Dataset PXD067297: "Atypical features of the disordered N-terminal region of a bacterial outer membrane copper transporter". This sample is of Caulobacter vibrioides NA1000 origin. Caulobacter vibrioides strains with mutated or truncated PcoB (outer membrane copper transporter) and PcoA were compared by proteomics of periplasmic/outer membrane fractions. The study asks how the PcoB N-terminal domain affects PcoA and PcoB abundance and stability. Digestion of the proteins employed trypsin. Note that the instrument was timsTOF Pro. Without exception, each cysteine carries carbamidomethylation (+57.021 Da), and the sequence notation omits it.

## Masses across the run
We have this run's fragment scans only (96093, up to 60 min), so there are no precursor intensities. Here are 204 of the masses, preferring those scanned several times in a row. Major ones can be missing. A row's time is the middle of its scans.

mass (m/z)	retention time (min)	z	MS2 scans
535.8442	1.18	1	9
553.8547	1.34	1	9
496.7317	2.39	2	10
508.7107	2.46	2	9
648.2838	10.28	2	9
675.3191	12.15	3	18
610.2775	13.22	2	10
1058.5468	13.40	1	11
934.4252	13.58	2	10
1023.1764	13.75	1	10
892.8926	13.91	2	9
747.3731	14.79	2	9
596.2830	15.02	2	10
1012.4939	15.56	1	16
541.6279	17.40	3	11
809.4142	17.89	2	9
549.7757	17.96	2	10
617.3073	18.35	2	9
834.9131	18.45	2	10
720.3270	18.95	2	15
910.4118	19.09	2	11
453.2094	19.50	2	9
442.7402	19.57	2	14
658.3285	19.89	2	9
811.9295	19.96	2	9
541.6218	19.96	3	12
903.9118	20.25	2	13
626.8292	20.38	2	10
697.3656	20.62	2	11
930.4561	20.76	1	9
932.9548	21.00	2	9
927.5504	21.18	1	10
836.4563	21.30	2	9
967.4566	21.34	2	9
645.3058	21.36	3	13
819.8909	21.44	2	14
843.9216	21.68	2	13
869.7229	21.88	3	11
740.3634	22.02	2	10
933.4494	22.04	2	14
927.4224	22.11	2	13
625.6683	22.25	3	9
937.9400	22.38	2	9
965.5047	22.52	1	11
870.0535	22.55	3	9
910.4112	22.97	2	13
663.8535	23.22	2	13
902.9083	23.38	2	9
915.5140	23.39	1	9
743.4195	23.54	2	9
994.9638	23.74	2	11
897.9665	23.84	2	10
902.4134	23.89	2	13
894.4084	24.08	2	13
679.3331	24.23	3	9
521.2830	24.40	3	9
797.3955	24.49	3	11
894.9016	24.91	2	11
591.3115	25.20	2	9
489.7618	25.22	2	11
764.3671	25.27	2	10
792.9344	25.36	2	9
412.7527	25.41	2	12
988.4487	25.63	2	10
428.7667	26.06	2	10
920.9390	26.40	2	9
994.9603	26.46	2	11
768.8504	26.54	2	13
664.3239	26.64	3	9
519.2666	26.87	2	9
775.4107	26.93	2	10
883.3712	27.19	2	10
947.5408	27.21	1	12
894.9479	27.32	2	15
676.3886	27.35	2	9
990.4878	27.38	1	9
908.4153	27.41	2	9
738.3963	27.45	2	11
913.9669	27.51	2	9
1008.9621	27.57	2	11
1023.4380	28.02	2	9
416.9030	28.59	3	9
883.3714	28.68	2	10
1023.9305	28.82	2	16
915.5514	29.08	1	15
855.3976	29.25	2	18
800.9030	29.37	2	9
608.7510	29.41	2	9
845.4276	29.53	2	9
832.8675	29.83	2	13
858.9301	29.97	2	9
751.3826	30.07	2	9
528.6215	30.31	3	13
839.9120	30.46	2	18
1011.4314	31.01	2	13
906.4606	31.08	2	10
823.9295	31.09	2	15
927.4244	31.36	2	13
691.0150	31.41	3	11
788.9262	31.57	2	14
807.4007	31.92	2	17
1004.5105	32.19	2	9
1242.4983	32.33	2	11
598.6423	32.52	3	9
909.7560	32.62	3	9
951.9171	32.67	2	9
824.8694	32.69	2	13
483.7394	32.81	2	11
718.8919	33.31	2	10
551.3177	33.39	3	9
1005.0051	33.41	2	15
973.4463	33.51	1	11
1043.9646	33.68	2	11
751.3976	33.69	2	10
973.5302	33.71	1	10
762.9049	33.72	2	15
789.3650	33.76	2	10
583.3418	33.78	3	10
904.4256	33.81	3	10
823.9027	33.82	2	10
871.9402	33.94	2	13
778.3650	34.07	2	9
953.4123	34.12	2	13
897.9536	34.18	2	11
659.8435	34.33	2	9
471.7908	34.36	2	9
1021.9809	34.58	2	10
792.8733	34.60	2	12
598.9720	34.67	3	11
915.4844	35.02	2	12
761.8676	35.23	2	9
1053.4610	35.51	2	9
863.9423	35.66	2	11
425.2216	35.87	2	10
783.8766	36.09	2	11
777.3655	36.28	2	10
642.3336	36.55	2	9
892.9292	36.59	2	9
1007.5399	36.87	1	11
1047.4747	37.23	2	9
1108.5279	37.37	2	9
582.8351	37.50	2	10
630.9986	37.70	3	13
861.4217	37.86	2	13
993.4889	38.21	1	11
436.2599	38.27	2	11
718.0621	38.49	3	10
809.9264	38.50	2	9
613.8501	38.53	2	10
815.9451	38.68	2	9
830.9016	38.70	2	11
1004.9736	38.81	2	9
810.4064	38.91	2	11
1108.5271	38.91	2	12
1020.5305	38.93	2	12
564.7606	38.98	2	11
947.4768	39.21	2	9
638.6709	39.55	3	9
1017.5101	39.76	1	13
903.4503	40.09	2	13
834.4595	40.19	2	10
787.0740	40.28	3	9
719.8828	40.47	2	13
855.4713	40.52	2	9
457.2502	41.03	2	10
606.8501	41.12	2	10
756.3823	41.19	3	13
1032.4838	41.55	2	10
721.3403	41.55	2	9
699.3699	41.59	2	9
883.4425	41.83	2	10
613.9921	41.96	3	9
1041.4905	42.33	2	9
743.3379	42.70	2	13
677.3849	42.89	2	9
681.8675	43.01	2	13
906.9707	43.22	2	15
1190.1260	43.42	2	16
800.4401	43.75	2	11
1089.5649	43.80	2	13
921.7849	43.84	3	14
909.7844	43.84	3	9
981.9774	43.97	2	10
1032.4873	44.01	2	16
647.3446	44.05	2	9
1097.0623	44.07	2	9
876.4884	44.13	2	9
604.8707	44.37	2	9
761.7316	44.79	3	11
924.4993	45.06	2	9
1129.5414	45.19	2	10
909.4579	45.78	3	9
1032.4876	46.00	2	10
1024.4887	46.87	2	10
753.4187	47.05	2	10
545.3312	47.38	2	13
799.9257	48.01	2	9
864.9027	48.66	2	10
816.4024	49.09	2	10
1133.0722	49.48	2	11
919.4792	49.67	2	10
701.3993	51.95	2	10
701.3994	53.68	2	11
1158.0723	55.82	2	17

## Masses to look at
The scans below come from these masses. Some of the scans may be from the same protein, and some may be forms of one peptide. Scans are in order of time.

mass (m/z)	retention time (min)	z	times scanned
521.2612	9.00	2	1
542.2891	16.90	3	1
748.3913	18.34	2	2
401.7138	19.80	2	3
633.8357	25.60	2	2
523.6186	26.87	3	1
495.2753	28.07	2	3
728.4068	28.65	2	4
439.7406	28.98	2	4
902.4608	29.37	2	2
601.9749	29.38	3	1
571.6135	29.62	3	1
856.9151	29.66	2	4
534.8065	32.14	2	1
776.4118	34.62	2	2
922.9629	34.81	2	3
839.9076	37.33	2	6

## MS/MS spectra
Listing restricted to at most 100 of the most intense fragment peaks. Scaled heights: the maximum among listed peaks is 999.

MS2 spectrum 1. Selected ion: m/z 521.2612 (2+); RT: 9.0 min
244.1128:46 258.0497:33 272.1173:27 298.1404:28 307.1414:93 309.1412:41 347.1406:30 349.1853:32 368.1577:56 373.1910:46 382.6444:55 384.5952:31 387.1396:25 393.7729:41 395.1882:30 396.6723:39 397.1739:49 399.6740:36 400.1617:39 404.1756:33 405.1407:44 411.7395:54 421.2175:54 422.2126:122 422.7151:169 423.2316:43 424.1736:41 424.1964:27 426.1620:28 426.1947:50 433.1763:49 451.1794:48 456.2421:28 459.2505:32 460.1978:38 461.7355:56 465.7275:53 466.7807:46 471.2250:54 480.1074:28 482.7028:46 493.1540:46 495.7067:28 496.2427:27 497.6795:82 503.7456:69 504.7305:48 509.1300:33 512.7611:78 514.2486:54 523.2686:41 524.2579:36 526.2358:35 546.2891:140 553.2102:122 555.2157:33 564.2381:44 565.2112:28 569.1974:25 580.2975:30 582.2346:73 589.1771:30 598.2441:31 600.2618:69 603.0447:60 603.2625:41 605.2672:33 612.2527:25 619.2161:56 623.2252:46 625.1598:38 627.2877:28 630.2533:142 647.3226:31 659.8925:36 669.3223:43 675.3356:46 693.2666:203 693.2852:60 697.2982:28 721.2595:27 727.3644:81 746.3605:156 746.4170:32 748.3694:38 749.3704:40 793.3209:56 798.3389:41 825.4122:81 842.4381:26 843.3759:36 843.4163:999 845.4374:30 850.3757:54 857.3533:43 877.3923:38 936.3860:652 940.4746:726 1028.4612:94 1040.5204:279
Sequence: TPPAESSQPK (99%)
Protein: Cell division protein FtsN (ftsN, B8GX61)
Annotation: {"459.2505": "y4", "546.2891": "y5", "675.3356": "y6", "746.3605": "y7", "843.4163": "y8", "422.2126": "y8++", "940.4746": "y9", "496.2427": "b5", "825.4122": "y8-H2O", "461.7355": "y9-H2O++", "349.1853": "b4-H2O", "877.3923": "b9-H2O", "512.7611": "parent-NH3++", "298.1404": "int PAE", "600.2618": "int PAESSQ"}

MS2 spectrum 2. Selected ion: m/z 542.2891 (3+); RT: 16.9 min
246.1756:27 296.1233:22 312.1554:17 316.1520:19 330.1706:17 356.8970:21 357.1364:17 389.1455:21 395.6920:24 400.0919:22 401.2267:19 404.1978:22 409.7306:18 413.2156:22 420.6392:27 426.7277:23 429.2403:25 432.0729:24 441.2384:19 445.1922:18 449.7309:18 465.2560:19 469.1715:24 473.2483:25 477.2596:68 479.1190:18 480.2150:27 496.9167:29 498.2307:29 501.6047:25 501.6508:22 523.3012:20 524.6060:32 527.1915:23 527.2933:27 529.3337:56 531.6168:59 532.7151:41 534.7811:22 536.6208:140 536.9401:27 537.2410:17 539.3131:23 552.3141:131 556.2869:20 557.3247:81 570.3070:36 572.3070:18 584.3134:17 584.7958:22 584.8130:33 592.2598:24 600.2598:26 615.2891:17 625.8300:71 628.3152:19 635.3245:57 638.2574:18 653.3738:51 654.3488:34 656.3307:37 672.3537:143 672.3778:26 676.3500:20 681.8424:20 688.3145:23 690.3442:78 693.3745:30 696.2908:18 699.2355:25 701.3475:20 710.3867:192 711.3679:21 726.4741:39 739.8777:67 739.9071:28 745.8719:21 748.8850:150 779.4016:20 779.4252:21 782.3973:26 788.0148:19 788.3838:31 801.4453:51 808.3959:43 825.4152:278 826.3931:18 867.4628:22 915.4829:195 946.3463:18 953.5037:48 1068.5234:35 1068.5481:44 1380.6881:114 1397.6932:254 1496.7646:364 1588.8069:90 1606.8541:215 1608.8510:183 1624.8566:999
Sequence: KVETVDKN[Deamidated]GTTLYR (99%)
Protein: Cell division protein FtsN (ftsN, B8GX61)
Annotation: {"552.3141": "y4", "653.3738": "y5", "710.3867": "y6", "825.4152": "y7", "413.2156": "y7++", "953.5037": "y8", "477.2596": "y8++", "1068.5234": "y9", "584.3134": "y10++", "1397.6932": "y12", "1496.7646": "y13", "748.8850": "y13++", "557.3247": "b5", "672.3537": "b6", "915.4829": "b8", "808.3959": "y7-NH3", "404.1978": "y7-H2O++", "625.8300": "y11-H2O++", "1380.6881": "y12-NH3", "690.3442": "y12-H2O++", "739.8777": "y13-H2O++", "441.2384": "b4-NH3", "539.3131": "b5-H2O", "654.3488": "b6-H2O", "449.7309": "b8-NH3++", "529.3337": "a5", "536.6208": "parent-NH3+++", "1624.8566": "parent", "316.1520": "int TVD", "445.1922": "int ETVD"}

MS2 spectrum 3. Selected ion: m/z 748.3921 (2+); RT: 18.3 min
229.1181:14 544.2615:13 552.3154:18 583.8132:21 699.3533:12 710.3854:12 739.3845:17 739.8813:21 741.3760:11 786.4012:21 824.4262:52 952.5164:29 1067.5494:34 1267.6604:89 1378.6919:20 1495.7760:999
Against scan 2, the neutral mass is about 129.08 Da lighter. Shared peaks include that scan's y4 and y6. Moved by the same mass: that scan's b8 to 786.4012 (b7 here), y8 to 824.4262 (y7 here).
Sequence: VETVDKNGTTLYR (99%)
Protein: Cell division protein FtsN (ftsN, B8GX61)
Annotation: {"552.3154": "y4", "710.3854": "y6", "824.4262": "y7", "952.5164": "y8", "1067.5494": "y9", "583.8132": "y10++", "1267.6604": "y11", "229.1181": "b2", "544.2615": "b5", "786.4012": "b7", "1378.6919": "y12-H2O", "739.3845": "parent-H2O++", "739.8813": "parent-NH3++", "1495.7760": "parent"}

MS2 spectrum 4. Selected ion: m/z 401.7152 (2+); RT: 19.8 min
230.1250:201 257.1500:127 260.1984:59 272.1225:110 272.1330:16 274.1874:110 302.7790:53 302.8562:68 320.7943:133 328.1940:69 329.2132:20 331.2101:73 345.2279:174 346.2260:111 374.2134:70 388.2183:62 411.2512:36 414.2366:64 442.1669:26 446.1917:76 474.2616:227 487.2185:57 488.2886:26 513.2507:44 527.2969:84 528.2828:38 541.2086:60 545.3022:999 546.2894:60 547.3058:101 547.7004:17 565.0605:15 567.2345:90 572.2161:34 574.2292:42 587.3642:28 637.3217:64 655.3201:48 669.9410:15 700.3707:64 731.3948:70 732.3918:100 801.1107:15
Sequence: AWAEAVR (99%)
Protein: Cell division protein FtsN (ftsN, B8GX61)
Annotation: {"274.1874": "y2", "345.2279": "y3", "474.2616": "y4", "545.3022": "y5", "731.3948": "y6", "328.1940": "y3-NH3", "527.2969": "y5-H2O", "528.2828": "y5-NH3", "230.1250": "a2", "272.1225": "int AEA"}

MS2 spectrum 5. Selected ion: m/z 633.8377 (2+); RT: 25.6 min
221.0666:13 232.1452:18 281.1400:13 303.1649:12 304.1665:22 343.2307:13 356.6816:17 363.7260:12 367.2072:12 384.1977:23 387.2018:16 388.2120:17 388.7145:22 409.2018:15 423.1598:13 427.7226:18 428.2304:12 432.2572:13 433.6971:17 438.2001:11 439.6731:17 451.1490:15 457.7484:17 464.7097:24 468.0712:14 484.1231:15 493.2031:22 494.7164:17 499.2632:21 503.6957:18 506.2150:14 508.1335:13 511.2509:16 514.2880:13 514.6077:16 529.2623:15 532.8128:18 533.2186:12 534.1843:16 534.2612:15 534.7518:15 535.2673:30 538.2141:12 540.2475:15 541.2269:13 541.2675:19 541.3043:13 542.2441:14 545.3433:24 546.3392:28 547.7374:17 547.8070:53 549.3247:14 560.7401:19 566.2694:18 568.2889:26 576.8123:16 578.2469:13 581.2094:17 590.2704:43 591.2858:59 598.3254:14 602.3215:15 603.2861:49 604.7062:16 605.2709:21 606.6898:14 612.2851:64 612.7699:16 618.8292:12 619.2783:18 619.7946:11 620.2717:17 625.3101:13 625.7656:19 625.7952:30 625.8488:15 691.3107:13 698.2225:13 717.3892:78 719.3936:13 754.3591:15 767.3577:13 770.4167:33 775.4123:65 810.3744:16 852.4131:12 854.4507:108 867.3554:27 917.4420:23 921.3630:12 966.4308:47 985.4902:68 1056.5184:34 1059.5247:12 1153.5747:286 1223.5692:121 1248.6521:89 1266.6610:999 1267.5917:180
Sequence: IPAMHGDVTGLR (50%); LPAMHGDVTGLR (50%)
Protein: FAD-linked oxidoreductase (CCNA_01277, A0A0H3C651)
Annotation (best match): {"545.3433": "y5", "717.3892": "y7", "854.4507": "y8", "427.7226": "y8++", "985.4902": "y9", "1056.5184": "y10", "1153.5747": "y11", "568.2889": "y11-H2O++", "625.3101": "parent-NH3++", "1266.6610": "parent"}

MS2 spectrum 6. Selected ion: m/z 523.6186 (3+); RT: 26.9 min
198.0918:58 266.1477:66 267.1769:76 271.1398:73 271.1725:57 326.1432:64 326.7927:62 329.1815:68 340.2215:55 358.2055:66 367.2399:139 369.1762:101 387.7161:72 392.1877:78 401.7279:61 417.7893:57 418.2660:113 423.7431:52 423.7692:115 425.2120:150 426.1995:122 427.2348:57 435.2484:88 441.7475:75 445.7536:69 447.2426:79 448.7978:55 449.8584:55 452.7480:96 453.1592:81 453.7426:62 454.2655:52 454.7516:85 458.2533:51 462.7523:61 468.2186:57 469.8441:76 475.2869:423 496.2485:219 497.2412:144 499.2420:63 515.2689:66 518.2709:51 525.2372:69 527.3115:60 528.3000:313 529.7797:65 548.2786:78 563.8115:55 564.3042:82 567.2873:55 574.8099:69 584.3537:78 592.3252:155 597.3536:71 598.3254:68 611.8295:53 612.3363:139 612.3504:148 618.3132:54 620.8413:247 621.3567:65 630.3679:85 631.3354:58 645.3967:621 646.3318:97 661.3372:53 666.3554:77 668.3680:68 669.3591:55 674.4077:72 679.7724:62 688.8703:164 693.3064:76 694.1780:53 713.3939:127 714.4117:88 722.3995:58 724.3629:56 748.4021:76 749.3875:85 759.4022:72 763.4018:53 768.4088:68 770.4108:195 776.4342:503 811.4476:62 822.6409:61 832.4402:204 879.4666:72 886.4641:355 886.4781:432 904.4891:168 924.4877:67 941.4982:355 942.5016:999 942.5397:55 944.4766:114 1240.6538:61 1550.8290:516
Sequence: QSLGGALGTATHGTGIK (99%)
Protein: FAD-linked oxidoreductase (CCNA_01277, A0A0H3C651)
Annotation: {"418.2660": "y4", "475.2869": "y5", "612.3504": "y6", "713.3939": "y7", "942.5016": "y10", "528.3000": "y11++", "563.8115": "y12++", "592.3252": "y13++", "1240.6538": "y14", "620.8413": "y14++", "329.1815": "b3", "924.4877": "y10-H2O", "462.7523": "y10-H2O++", "611.8295": "y14-H2O++", "668.3680": "y15-H2O++", "369.1762": "b4-NH3", "425.2120": "b5-H2O", "426.1995": "b5-NH3", "496.2485": "b6-H2O", "666.3554": "b8-H2O", "567.2873": "b13-H2O++"}

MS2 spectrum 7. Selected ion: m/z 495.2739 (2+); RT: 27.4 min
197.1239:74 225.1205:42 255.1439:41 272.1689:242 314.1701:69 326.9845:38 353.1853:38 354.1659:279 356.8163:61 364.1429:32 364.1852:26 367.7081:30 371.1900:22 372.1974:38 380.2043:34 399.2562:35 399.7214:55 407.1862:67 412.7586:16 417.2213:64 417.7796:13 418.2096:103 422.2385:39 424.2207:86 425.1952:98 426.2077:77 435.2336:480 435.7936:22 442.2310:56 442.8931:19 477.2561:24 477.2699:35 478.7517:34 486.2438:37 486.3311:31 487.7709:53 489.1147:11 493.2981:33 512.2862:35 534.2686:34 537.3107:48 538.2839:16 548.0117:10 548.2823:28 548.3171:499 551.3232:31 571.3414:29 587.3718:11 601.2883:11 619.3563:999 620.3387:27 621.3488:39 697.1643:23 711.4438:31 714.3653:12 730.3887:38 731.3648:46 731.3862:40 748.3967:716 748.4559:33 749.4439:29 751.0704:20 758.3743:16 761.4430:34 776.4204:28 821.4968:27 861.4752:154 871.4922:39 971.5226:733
Sequence: QLEAIYPR (99%)
Protein: FAD-linked oxidoreductase (CCNA_01277, A0A0H3C651)
Annotation: {"272.1689": "y2", "435.2336": "y3", "548.3171": "y4", "619.3563": "y5", "748.3967": "y6", "861.4752": "y7", "371.1900": "b3", "442.2310": "b4", "255.1439": "y2-NH3", "417.2213": "y3-H2O", "418.2096": "y3-NH3", "730.3887": "y6-H2O", "731.3648": "y6-NH3", "422.2385": "y7-H2O++", "225.1205": "b2-NH3", "353.1853": "b3-H2O", "354.1659": "b3-NH3", "424.2207": "b4-H2O", "425.1952": "b4-NH3", "537.3107": "b5-H2O", "538.2839": "b5-NH3", "314.1701": "int LEA"}

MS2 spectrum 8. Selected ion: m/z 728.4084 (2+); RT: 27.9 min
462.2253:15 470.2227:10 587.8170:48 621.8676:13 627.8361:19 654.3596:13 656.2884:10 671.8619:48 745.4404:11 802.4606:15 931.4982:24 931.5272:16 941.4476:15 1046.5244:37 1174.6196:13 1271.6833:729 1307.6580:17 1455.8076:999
Sequence: LAPKDEGELATALK (99%)
Protein: FAD-linked oxidoreductase (CCNA_01277, A0A0H3C651)
Annotation: {"745.4404": "y7", "802.4606": "y8", "931.4982": "y9", "1046.5244": "y10", "1174.6196": "y11", "587.8170": "y11++", "1271.6833": "y12", "671.8619": "y13++", "627.8361": "y12-NH3++", "470.2227": "int PKDE", "656.2884": "int PKDEGE"}

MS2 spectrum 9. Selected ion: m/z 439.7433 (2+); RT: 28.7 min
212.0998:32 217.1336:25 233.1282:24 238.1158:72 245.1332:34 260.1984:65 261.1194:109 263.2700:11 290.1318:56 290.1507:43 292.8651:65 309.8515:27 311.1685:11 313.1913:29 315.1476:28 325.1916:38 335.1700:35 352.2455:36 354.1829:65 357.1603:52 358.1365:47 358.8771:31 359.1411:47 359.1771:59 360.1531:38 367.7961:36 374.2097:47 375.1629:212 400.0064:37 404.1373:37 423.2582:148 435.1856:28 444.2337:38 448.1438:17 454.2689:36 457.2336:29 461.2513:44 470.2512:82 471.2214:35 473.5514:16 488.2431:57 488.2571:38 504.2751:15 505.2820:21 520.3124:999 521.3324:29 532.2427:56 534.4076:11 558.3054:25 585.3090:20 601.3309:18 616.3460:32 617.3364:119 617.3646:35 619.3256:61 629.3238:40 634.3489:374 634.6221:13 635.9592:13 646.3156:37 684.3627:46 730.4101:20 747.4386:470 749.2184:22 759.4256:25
Sequence: MLNPYLK (99%)
Protein: FAD-linked oxidoreductase (CCNA_01277, A0A0H3C651)
Annotation: {"260.1984": "y2", "423.2582": "y3", "520.3124": "y4", "634.3489": "y5", "747.4386": "y6", "245.1332": "b2", "359.1771": "b3", "617.3364": "y5-NH3", "730.4101": "y6-NH3", "217.1336": "a2", "374.2097": "int PYL", "375.1629": "int NPY"}

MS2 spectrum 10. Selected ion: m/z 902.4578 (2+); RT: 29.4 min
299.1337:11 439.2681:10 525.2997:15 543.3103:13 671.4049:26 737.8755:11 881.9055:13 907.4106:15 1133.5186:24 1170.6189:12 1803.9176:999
Sequence: ALLSSAKPESSVDEGWK (90%)
Protein: FAD-linked oxidoreductase (CCNA_01277, A0A0H3C651)
Annotation: {"907.4106": "y8", "543.3103": "b6", "671.4049": "b7", "525.2997": "b6-H2O"}

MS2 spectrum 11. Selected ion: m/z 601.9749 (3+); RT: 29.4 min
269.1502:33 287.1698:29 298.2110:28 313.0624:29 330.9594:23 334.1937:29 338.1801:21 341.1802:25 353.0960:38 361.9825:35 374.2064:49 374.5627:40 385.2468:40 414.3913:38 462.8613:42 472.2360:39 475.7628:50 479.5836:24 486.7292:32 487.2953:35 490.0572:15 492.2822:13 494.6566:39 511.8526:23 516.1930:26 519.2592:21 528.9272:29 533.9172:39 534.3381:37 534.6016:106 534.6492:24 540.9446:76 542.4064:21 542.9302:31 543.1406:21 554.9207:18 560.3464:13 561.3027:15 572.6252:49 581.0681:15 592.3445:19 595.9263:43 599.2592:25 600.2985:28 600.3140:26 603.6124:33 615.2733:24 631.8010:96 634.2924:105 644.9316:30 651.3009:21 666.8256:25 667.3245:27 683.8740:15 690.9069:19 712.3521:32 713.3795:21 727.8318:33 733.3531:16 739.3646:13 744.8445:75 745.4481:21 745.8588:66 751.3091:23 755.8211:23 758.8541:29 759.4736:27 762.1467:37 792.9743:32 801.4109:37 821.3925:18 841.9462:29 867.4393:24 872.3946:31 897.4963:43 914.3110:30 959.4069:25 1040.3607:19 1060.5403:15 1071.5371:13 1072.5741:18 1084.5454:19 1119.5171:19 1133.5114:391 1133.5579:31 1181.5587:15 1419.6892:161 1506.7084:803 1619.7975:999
Sequence: ALLSSAKPESSVDEGWK (99%)
Protein: FAD-linked oxidoreductase (CCNA_01277, A0A0H3C651)
Annotation: {"519.2592": "y4", "634.2924": "y5", "733.3531": "y6", "1133.5114": "y10", "666.8256": "y12++", "1419.6892": "y13", "1506.7084": "y14", "1619.7975": "y15", "298.2110": "b3", "385.2468": "b4", "897.4963": "b9", "744.8445": "y14-H2O++", "287.1698": "int SAK", "374.2064": "int SSAK", "667.3245": "y12++ iso1"}

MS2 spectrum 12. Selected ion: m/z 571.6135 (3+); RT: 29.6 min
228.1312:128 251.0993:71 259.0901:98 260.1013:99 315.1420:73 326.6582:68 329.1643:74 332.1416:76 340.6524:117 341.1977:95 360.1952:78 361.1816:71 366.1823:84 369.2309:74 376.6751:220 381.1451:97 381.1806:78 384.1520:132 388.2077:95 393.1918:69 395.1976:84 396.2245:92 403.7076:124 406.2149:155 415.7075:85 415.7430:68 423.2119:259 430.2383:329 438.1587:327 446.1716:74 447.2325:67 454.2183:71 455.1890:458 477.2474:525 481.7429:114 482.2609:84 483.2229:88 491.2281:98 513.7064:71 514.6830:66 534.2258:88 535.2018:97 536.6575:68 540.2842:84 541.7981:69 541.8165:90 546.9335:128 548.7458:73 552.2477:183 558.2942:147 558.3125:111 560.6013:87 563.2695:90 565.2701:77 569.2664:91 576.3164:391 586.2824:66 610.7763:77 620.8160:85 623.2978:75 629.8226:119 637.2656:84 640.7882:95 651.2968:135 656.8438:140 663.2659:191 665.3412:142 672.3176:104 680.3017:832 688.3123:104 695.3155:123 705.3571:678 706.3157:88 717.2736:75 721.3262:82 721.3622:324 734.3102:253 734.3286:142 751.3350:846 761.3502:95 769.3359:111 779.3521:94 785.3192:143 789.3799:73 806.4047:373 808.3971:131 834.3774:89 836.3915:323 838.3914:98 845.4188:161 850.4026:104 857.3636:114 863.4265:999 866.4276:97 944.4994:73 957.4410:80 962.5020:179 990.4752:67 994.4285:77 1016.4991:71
Sequence: GPNDAPQAVGTEVAQMK (98%)
Protein: Cell division protein FtsN (ftsN, B8GX61)
Annotation: {"406.2149": "y3", "477.2474": "y4", "576.3164": "y5", "705.3571": "y6", "806.4047": "y7", "403.7076": "y7++", "863.4265": "y8", "962.5020": "y9", "481.7429": "y9++", "629.8226": "y12++", "665.3412": "y13++", "384.1520": "b4", "455.1890": "b5", "552.2477": "b6", "680.3017": "b7", "751.3350": "b8", "850.4026": "b9", "789.3799": "y7-NH3", "395.1976": "y7-NH3++", "845.4188": "y8-H2O", "423.2119": "y8-H2O++", "944.4994": "y9-H2O", "1016.4991": "y10-NH3", "620.8160": "y12-H2O++", "656.8438": "y13-NH3++", "438.1587": "b5-NH3", "534.2258": "b6-H2O", "663.2659": "b7-NH3", "734.3102": "b8-NH3", "990.4752": "b11-H2O", "396.2245": "int PQAV"}
Probable co-eluting peptide: DVTTYAAGVDYQASPR (3+), giving y4 430.2383, y5 558.2942, b6 651.2968, y6 721.3622, b8 779.3521, y7 836.3915

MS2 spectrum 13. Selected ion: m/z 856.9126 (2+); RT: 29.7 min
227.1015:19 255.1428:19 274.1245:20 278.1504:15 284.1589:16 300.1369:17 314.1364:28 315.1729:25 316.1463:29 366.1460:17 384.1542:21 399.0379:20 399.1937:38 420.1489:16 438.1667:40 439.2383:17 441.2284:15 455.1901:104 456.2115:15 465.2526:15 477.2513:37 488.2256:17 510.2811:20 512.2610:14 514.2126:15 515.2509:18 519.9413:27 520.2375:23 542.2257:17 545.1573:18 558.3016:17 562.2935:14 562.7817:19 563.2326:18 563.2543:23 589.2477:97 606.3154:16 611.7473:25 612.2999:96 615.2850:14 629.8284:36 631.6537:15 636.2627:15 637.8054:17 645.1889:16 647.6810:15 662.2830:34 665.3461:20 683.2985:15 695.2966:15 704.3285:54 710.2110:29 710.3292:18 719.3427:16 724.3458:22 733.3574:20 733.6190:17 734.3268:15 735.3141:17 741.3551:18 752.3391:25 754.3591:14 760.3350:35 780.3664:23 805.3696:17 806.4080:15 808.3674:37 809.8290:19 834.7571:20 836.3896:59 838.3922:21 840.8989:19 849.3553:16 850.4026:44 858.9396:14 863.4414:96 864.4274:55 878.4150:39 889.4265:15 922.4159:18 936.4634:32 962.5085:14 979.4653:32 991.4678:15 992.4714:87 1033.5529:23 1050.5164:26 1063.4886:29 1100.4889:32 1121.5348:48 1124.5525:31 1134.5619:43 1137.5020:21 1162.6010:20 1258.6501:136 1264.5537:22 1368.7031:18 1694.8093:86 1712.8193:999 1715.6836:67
Same neutral mass as scan 12, at another charge and at about the same time. Recurring here: that scan's b5, b9, y4, y7, y8, y9, y12++ and y13++.
Sequence: GPNDAPQAVGTEVAQMK (99%)
Protein: Cell division protein FtsN (ftsN, B8GX61)
Annotation: {"278.1504": "y2", "477.2513": "y4", "806.4080": "y7", "863.4414": "y8", "962.5085": "y9", "1033.5529": "y10", "1258.6501": "y12", "629.8284": "y12++", "665.3461": "y13++", "384.1542": "b4", "455.1901": "b5", "850.4026": "b9", "1137.5020": "b12", "366.1460": "b4-H2O", "438.1667": "b5-NH3", "662.2830": "b7-H2O", "889.4265": "b10-H2O", "991.4678": "b11-NH3"}

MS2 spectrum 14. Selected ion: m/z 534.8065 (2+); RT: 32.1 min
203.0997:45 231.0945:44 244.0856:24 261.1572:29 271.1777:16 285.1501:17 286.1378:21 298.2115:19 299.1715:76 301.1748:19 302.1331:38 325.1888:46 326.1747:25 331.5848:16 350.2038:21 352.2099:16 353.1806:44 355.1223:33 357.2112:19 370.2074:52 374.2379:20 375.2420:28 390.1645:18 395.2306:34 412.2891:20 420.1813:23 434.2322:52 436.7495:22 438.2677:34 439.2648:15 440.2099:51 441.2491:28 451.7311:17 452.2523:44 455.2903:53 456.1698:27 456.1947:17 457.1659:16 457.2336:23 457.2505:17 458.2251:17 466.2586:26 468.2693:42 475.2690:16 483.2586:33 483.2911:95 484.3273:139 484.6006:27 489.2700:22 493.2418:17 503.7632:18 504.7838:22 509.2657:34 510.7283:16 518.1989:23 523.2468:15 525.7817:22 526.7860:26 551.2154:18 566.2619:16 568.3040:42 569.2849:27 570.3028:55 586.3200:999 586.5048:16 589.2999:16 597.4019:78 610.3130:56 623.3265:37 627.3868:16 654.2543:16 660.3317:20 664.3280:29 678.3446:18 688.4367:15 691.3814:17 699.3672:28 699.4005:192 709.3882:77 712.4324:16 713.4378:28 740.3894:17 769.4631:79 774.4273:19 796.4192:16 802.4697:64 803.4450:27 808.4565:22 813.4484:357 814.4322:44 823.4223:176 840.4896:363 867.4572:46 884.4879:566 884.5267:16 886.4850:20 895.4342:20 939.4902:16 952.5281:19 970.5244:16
Sequence: ALANLPDINK (99%)
Protein: FAD-linked oxidoreductase (CCNA_01277, A0A0H3C651)
Annotation: {"261.1572": "y2", "374.2379": "y3", "489.2700": "y4", "586.3200": "y5", "699.4005": "y6", "350.2038": "y6++", "813.4484": "y7", "884.4879": "y8", "370.2074": "b4", "483.2911": "b5", "808.4565": "b8", "357.2112": "y3-NH3", "568.3040": "y5-H2O", "569.2849": "y5-NH3", "285.1501": "y5-NH3++", "796.4192": "y7-NH3", "867.4572": "y8-NH3", "434.2322": "y8-NH3++", "353.1806": "b4-NH3", "466.2586": "b5-NH3", "678.3446": "b7-NH3", "299.1715": "int LAN", "325.1888": "int NLP"}
Probable co-eluting peptide: TEAGDLPVLR (2+), giving b3 302.1331, y4 484.3273, y6 712.4324, y8 840.4896

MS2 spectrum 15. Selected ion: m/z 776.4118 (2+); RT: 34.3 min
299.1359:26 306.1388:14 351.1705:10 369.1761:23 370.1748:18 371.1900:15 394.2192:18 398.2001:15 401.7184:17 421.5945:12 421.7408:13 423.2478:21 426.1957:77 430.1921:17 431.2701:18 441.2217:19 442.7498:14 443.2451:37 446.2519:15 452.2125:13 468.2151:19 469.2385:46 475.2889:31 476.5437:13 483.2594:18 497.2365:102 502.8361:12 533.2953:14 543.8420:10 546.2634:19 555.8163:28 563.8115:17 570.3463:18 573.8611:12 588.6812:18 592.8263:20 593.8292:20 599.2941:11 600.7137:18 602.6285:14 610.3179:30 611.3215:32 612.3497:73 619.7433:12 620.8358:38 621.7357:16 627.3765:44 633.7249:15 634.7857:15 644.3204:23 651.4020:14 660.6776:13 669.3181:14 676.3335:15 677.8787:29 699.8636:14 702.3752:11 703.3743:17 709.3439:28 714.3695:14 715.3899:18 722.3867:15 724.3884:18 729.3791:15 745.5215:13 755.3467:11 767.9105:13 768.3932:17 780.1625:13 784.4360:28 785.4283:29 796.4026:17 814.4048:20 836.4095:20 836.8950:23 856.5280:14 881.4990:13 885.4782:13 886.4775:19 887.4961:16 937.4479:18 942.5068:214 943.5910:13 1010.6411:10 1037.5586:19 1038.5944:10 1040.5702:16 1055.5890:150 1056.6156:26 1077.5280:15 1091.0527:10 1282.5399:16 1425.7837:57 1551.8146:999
Against scan 6, the neutral mass is about 17.02 Da lighter. Shared peaks include scan 6's y5, y6, y10, y12++ and y14++.
Sequence: [Gln->pyro-Glu]-QSLGGALGTATHGTGIK (99%)
Protein: FAD-linked oxidoreductase (CCNA_01277, A0A0H3C651)
Annotation: {"475.2889": "y5", "612.3497": "y6", "784.4360": "y8", "885.4782": "y9", "443.2451": "y9++", "942.5068": "y10", "1055.5890": "y11", "563.8115": "y12++", "620.8358": "y14++", "369.1761": "b4", "426.1957": "b5", "497.2365": "b6", "610.3179": "b7", "768.3932": "b9", "1077.5280": "b12", "1037.5586": "y11-H2O", "351.1705": "b4-H2O", "469.2385": "a6", "767.9105": "parent-NH3++", "1551.8146": "parent"}

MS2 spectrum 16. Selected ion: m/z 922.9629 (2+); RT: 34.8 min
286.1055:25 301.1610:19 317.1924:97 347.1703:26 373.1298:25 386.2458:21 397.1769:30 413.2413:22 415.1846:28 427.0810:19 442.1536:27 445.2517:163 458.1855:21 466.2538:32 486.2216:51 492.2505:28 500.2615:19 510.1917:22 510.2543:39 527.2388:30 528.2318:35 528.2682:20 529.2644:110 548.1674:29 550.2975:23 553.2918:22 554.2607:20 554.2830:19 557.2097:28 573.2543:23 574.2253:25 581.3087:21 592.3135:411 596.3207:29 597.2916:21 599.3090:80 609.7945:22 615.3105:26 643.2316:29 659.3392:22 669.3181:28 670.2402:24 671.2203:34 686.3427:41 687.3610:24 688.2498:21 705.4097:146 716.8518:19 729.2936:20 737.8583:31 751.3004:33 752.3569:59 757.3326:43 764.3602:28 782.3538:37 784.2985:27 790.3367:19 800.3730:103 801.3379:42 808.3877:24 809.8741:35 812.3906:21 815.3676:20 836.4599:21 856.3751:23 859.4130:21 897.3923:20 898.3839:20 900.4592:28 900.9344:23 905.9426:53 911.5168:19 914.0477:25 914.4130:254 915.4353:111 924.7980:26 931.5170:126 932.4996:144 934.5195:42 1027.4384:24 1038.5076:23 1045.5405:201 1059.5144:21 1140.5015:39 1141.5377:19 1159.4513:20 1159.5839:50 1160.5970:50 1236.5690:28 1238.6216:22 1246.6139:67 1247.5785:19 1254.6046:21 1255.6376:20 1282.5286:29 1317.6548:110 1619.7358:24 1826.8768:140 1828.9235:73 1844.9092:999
Sequence: IIDADASNNPEIFQAAR (99%)
Protein: FAD-linked oxidoreductase (CCNA_01277, A0A0H3C651)
Annotation: {"317.1924": "y3", "445.2517": "y4", "592.3135": "y5", "705.4097": "y6", "931.5170": "y8", "466.2538": "y8++", "1045.5405": "y9", "1159.5839": "y10", "1246.6139": "y11", "1317.6548": "y12", "659.3392": "y12++", "716.8518": "y13++", "752.3569": "y14++", "809.8741": "y15++", "413.2413": "b4", "528.2682": "b5", "599.3090": "b6", "686.3427": "b7", "800.3730": "b8", "914.4130": "b9", "1140.5015": "b11", "615.3105": "y11-NH3++", "510.2543": "b5-H2O", "782.3538": "b8-H2O", "897.3923": "b9-NH3", "1236.5690": "b12-NH3", "1844.9092": "parent", "347.1703": "int FQA", "415.1846": "int IDAD", "1160.5970": "y10 iso1"}

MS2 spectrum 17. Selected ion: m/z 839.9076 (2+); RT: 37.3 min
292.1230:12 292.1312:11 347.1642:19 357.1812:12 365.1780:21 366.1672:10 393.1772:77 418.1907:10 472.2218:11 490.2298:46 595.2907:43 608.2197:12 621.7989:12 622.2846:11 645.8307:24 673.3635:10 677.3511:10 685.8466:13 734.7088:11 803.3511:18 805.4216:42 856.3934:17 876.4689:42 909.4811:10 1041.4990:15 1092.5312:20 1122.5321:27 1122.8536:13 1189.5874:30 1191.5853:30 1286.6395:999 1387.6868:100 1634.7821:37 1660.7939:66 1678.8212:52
Sequence: GAYTPPTDAPLSFDAR (90%)
Protein: Cell division protein FtsN (ftsN, B8GX61)
Annotation: {"805.4216": "y7", "1092.5312": "y10", "1189.5874": "y11", "1286.6395": "y12", "1387.6868": "y13", "292.1312": "b3", "393.1772": "b4", "490.2298": "b5", "803.3511": "b8", "472.2218": "b5-H2O"}

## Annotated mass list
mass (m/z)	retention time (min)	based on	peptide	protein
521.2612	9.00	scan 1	TPPAESSQPK	ftsN
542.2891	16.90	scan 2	KVETVDKN[Deamidated]GTTLYR	ftsN
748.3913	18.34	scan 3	VETVDKNGTTLYR	ftsN
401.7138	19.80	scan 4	AWAEAVR	ftsN
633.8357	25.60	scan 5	IPAMHGDVTGLR (I or L uncertain)	FAD-linked oxidoreductase (A0A0H3C651)
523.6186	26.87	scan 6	QSLGGALGTATHGTGIK	FAD-linked oxidoreductase (A0A0H3C651)
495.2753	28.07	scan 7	QLEAIYPR	FAD-linked oxidoreductase (A0A0H3C651)
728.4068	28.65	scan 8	LAPKDEGELATALK	FAD-linked oxidoreductase (A0A0H3C651)
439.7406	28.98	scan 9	MLNPYLK	FAD-linked oxidoreductase (A0A0H3C651)
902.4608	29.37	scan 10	ALLSSAKPESSVDEGWK	FAD-linked oxidoreductase (A0A0H3C651)
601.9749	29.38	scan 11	ALLSSAKPESSVDEGWK	FAD-linked oxidoreductase (A0A0H3C651)
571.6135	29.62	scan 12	GPNDAPQAVGTEVAQMK	ftsN
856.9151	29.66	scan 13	GPNDAPQAVGTEVAQMK	ftsN
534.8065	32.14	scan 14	ALANLPDINK	FAD-linked oxidoreductase (A0A0H3C651)
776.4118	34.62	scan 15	[Gln->pyro-Glu]-QSLGGALGTATHGTGIK	FAD-linked oxidoreductase (A0A0H3C651)
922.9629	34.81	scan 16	IIDADASNNPEIFQAAR	FAD-linked oxidoreductase (A0A0H3C651)
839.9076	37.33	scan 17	GAYTPPTDAPLSFDAR	ftsN

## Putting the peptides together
- Scans 1, 2, 3, 4, 12, 13 and 17: 6 peptides of Cell division protein FtsN (ftsN, B8GX61). These scans cover residues 7-22, 59-85, 206-212 and 224-237 of its 266 residues.
- Scans 5, 6, 7, 8, 9, 10, 11, 14, 15 and 16: 8 peptides of FAD-linked oxidoreductase (CCNA_01277, A0A0H3C651). These scans cover residues 65-78, 141-179, 187-203, 309-325, 432-439 and 456-462 of its 468 residues.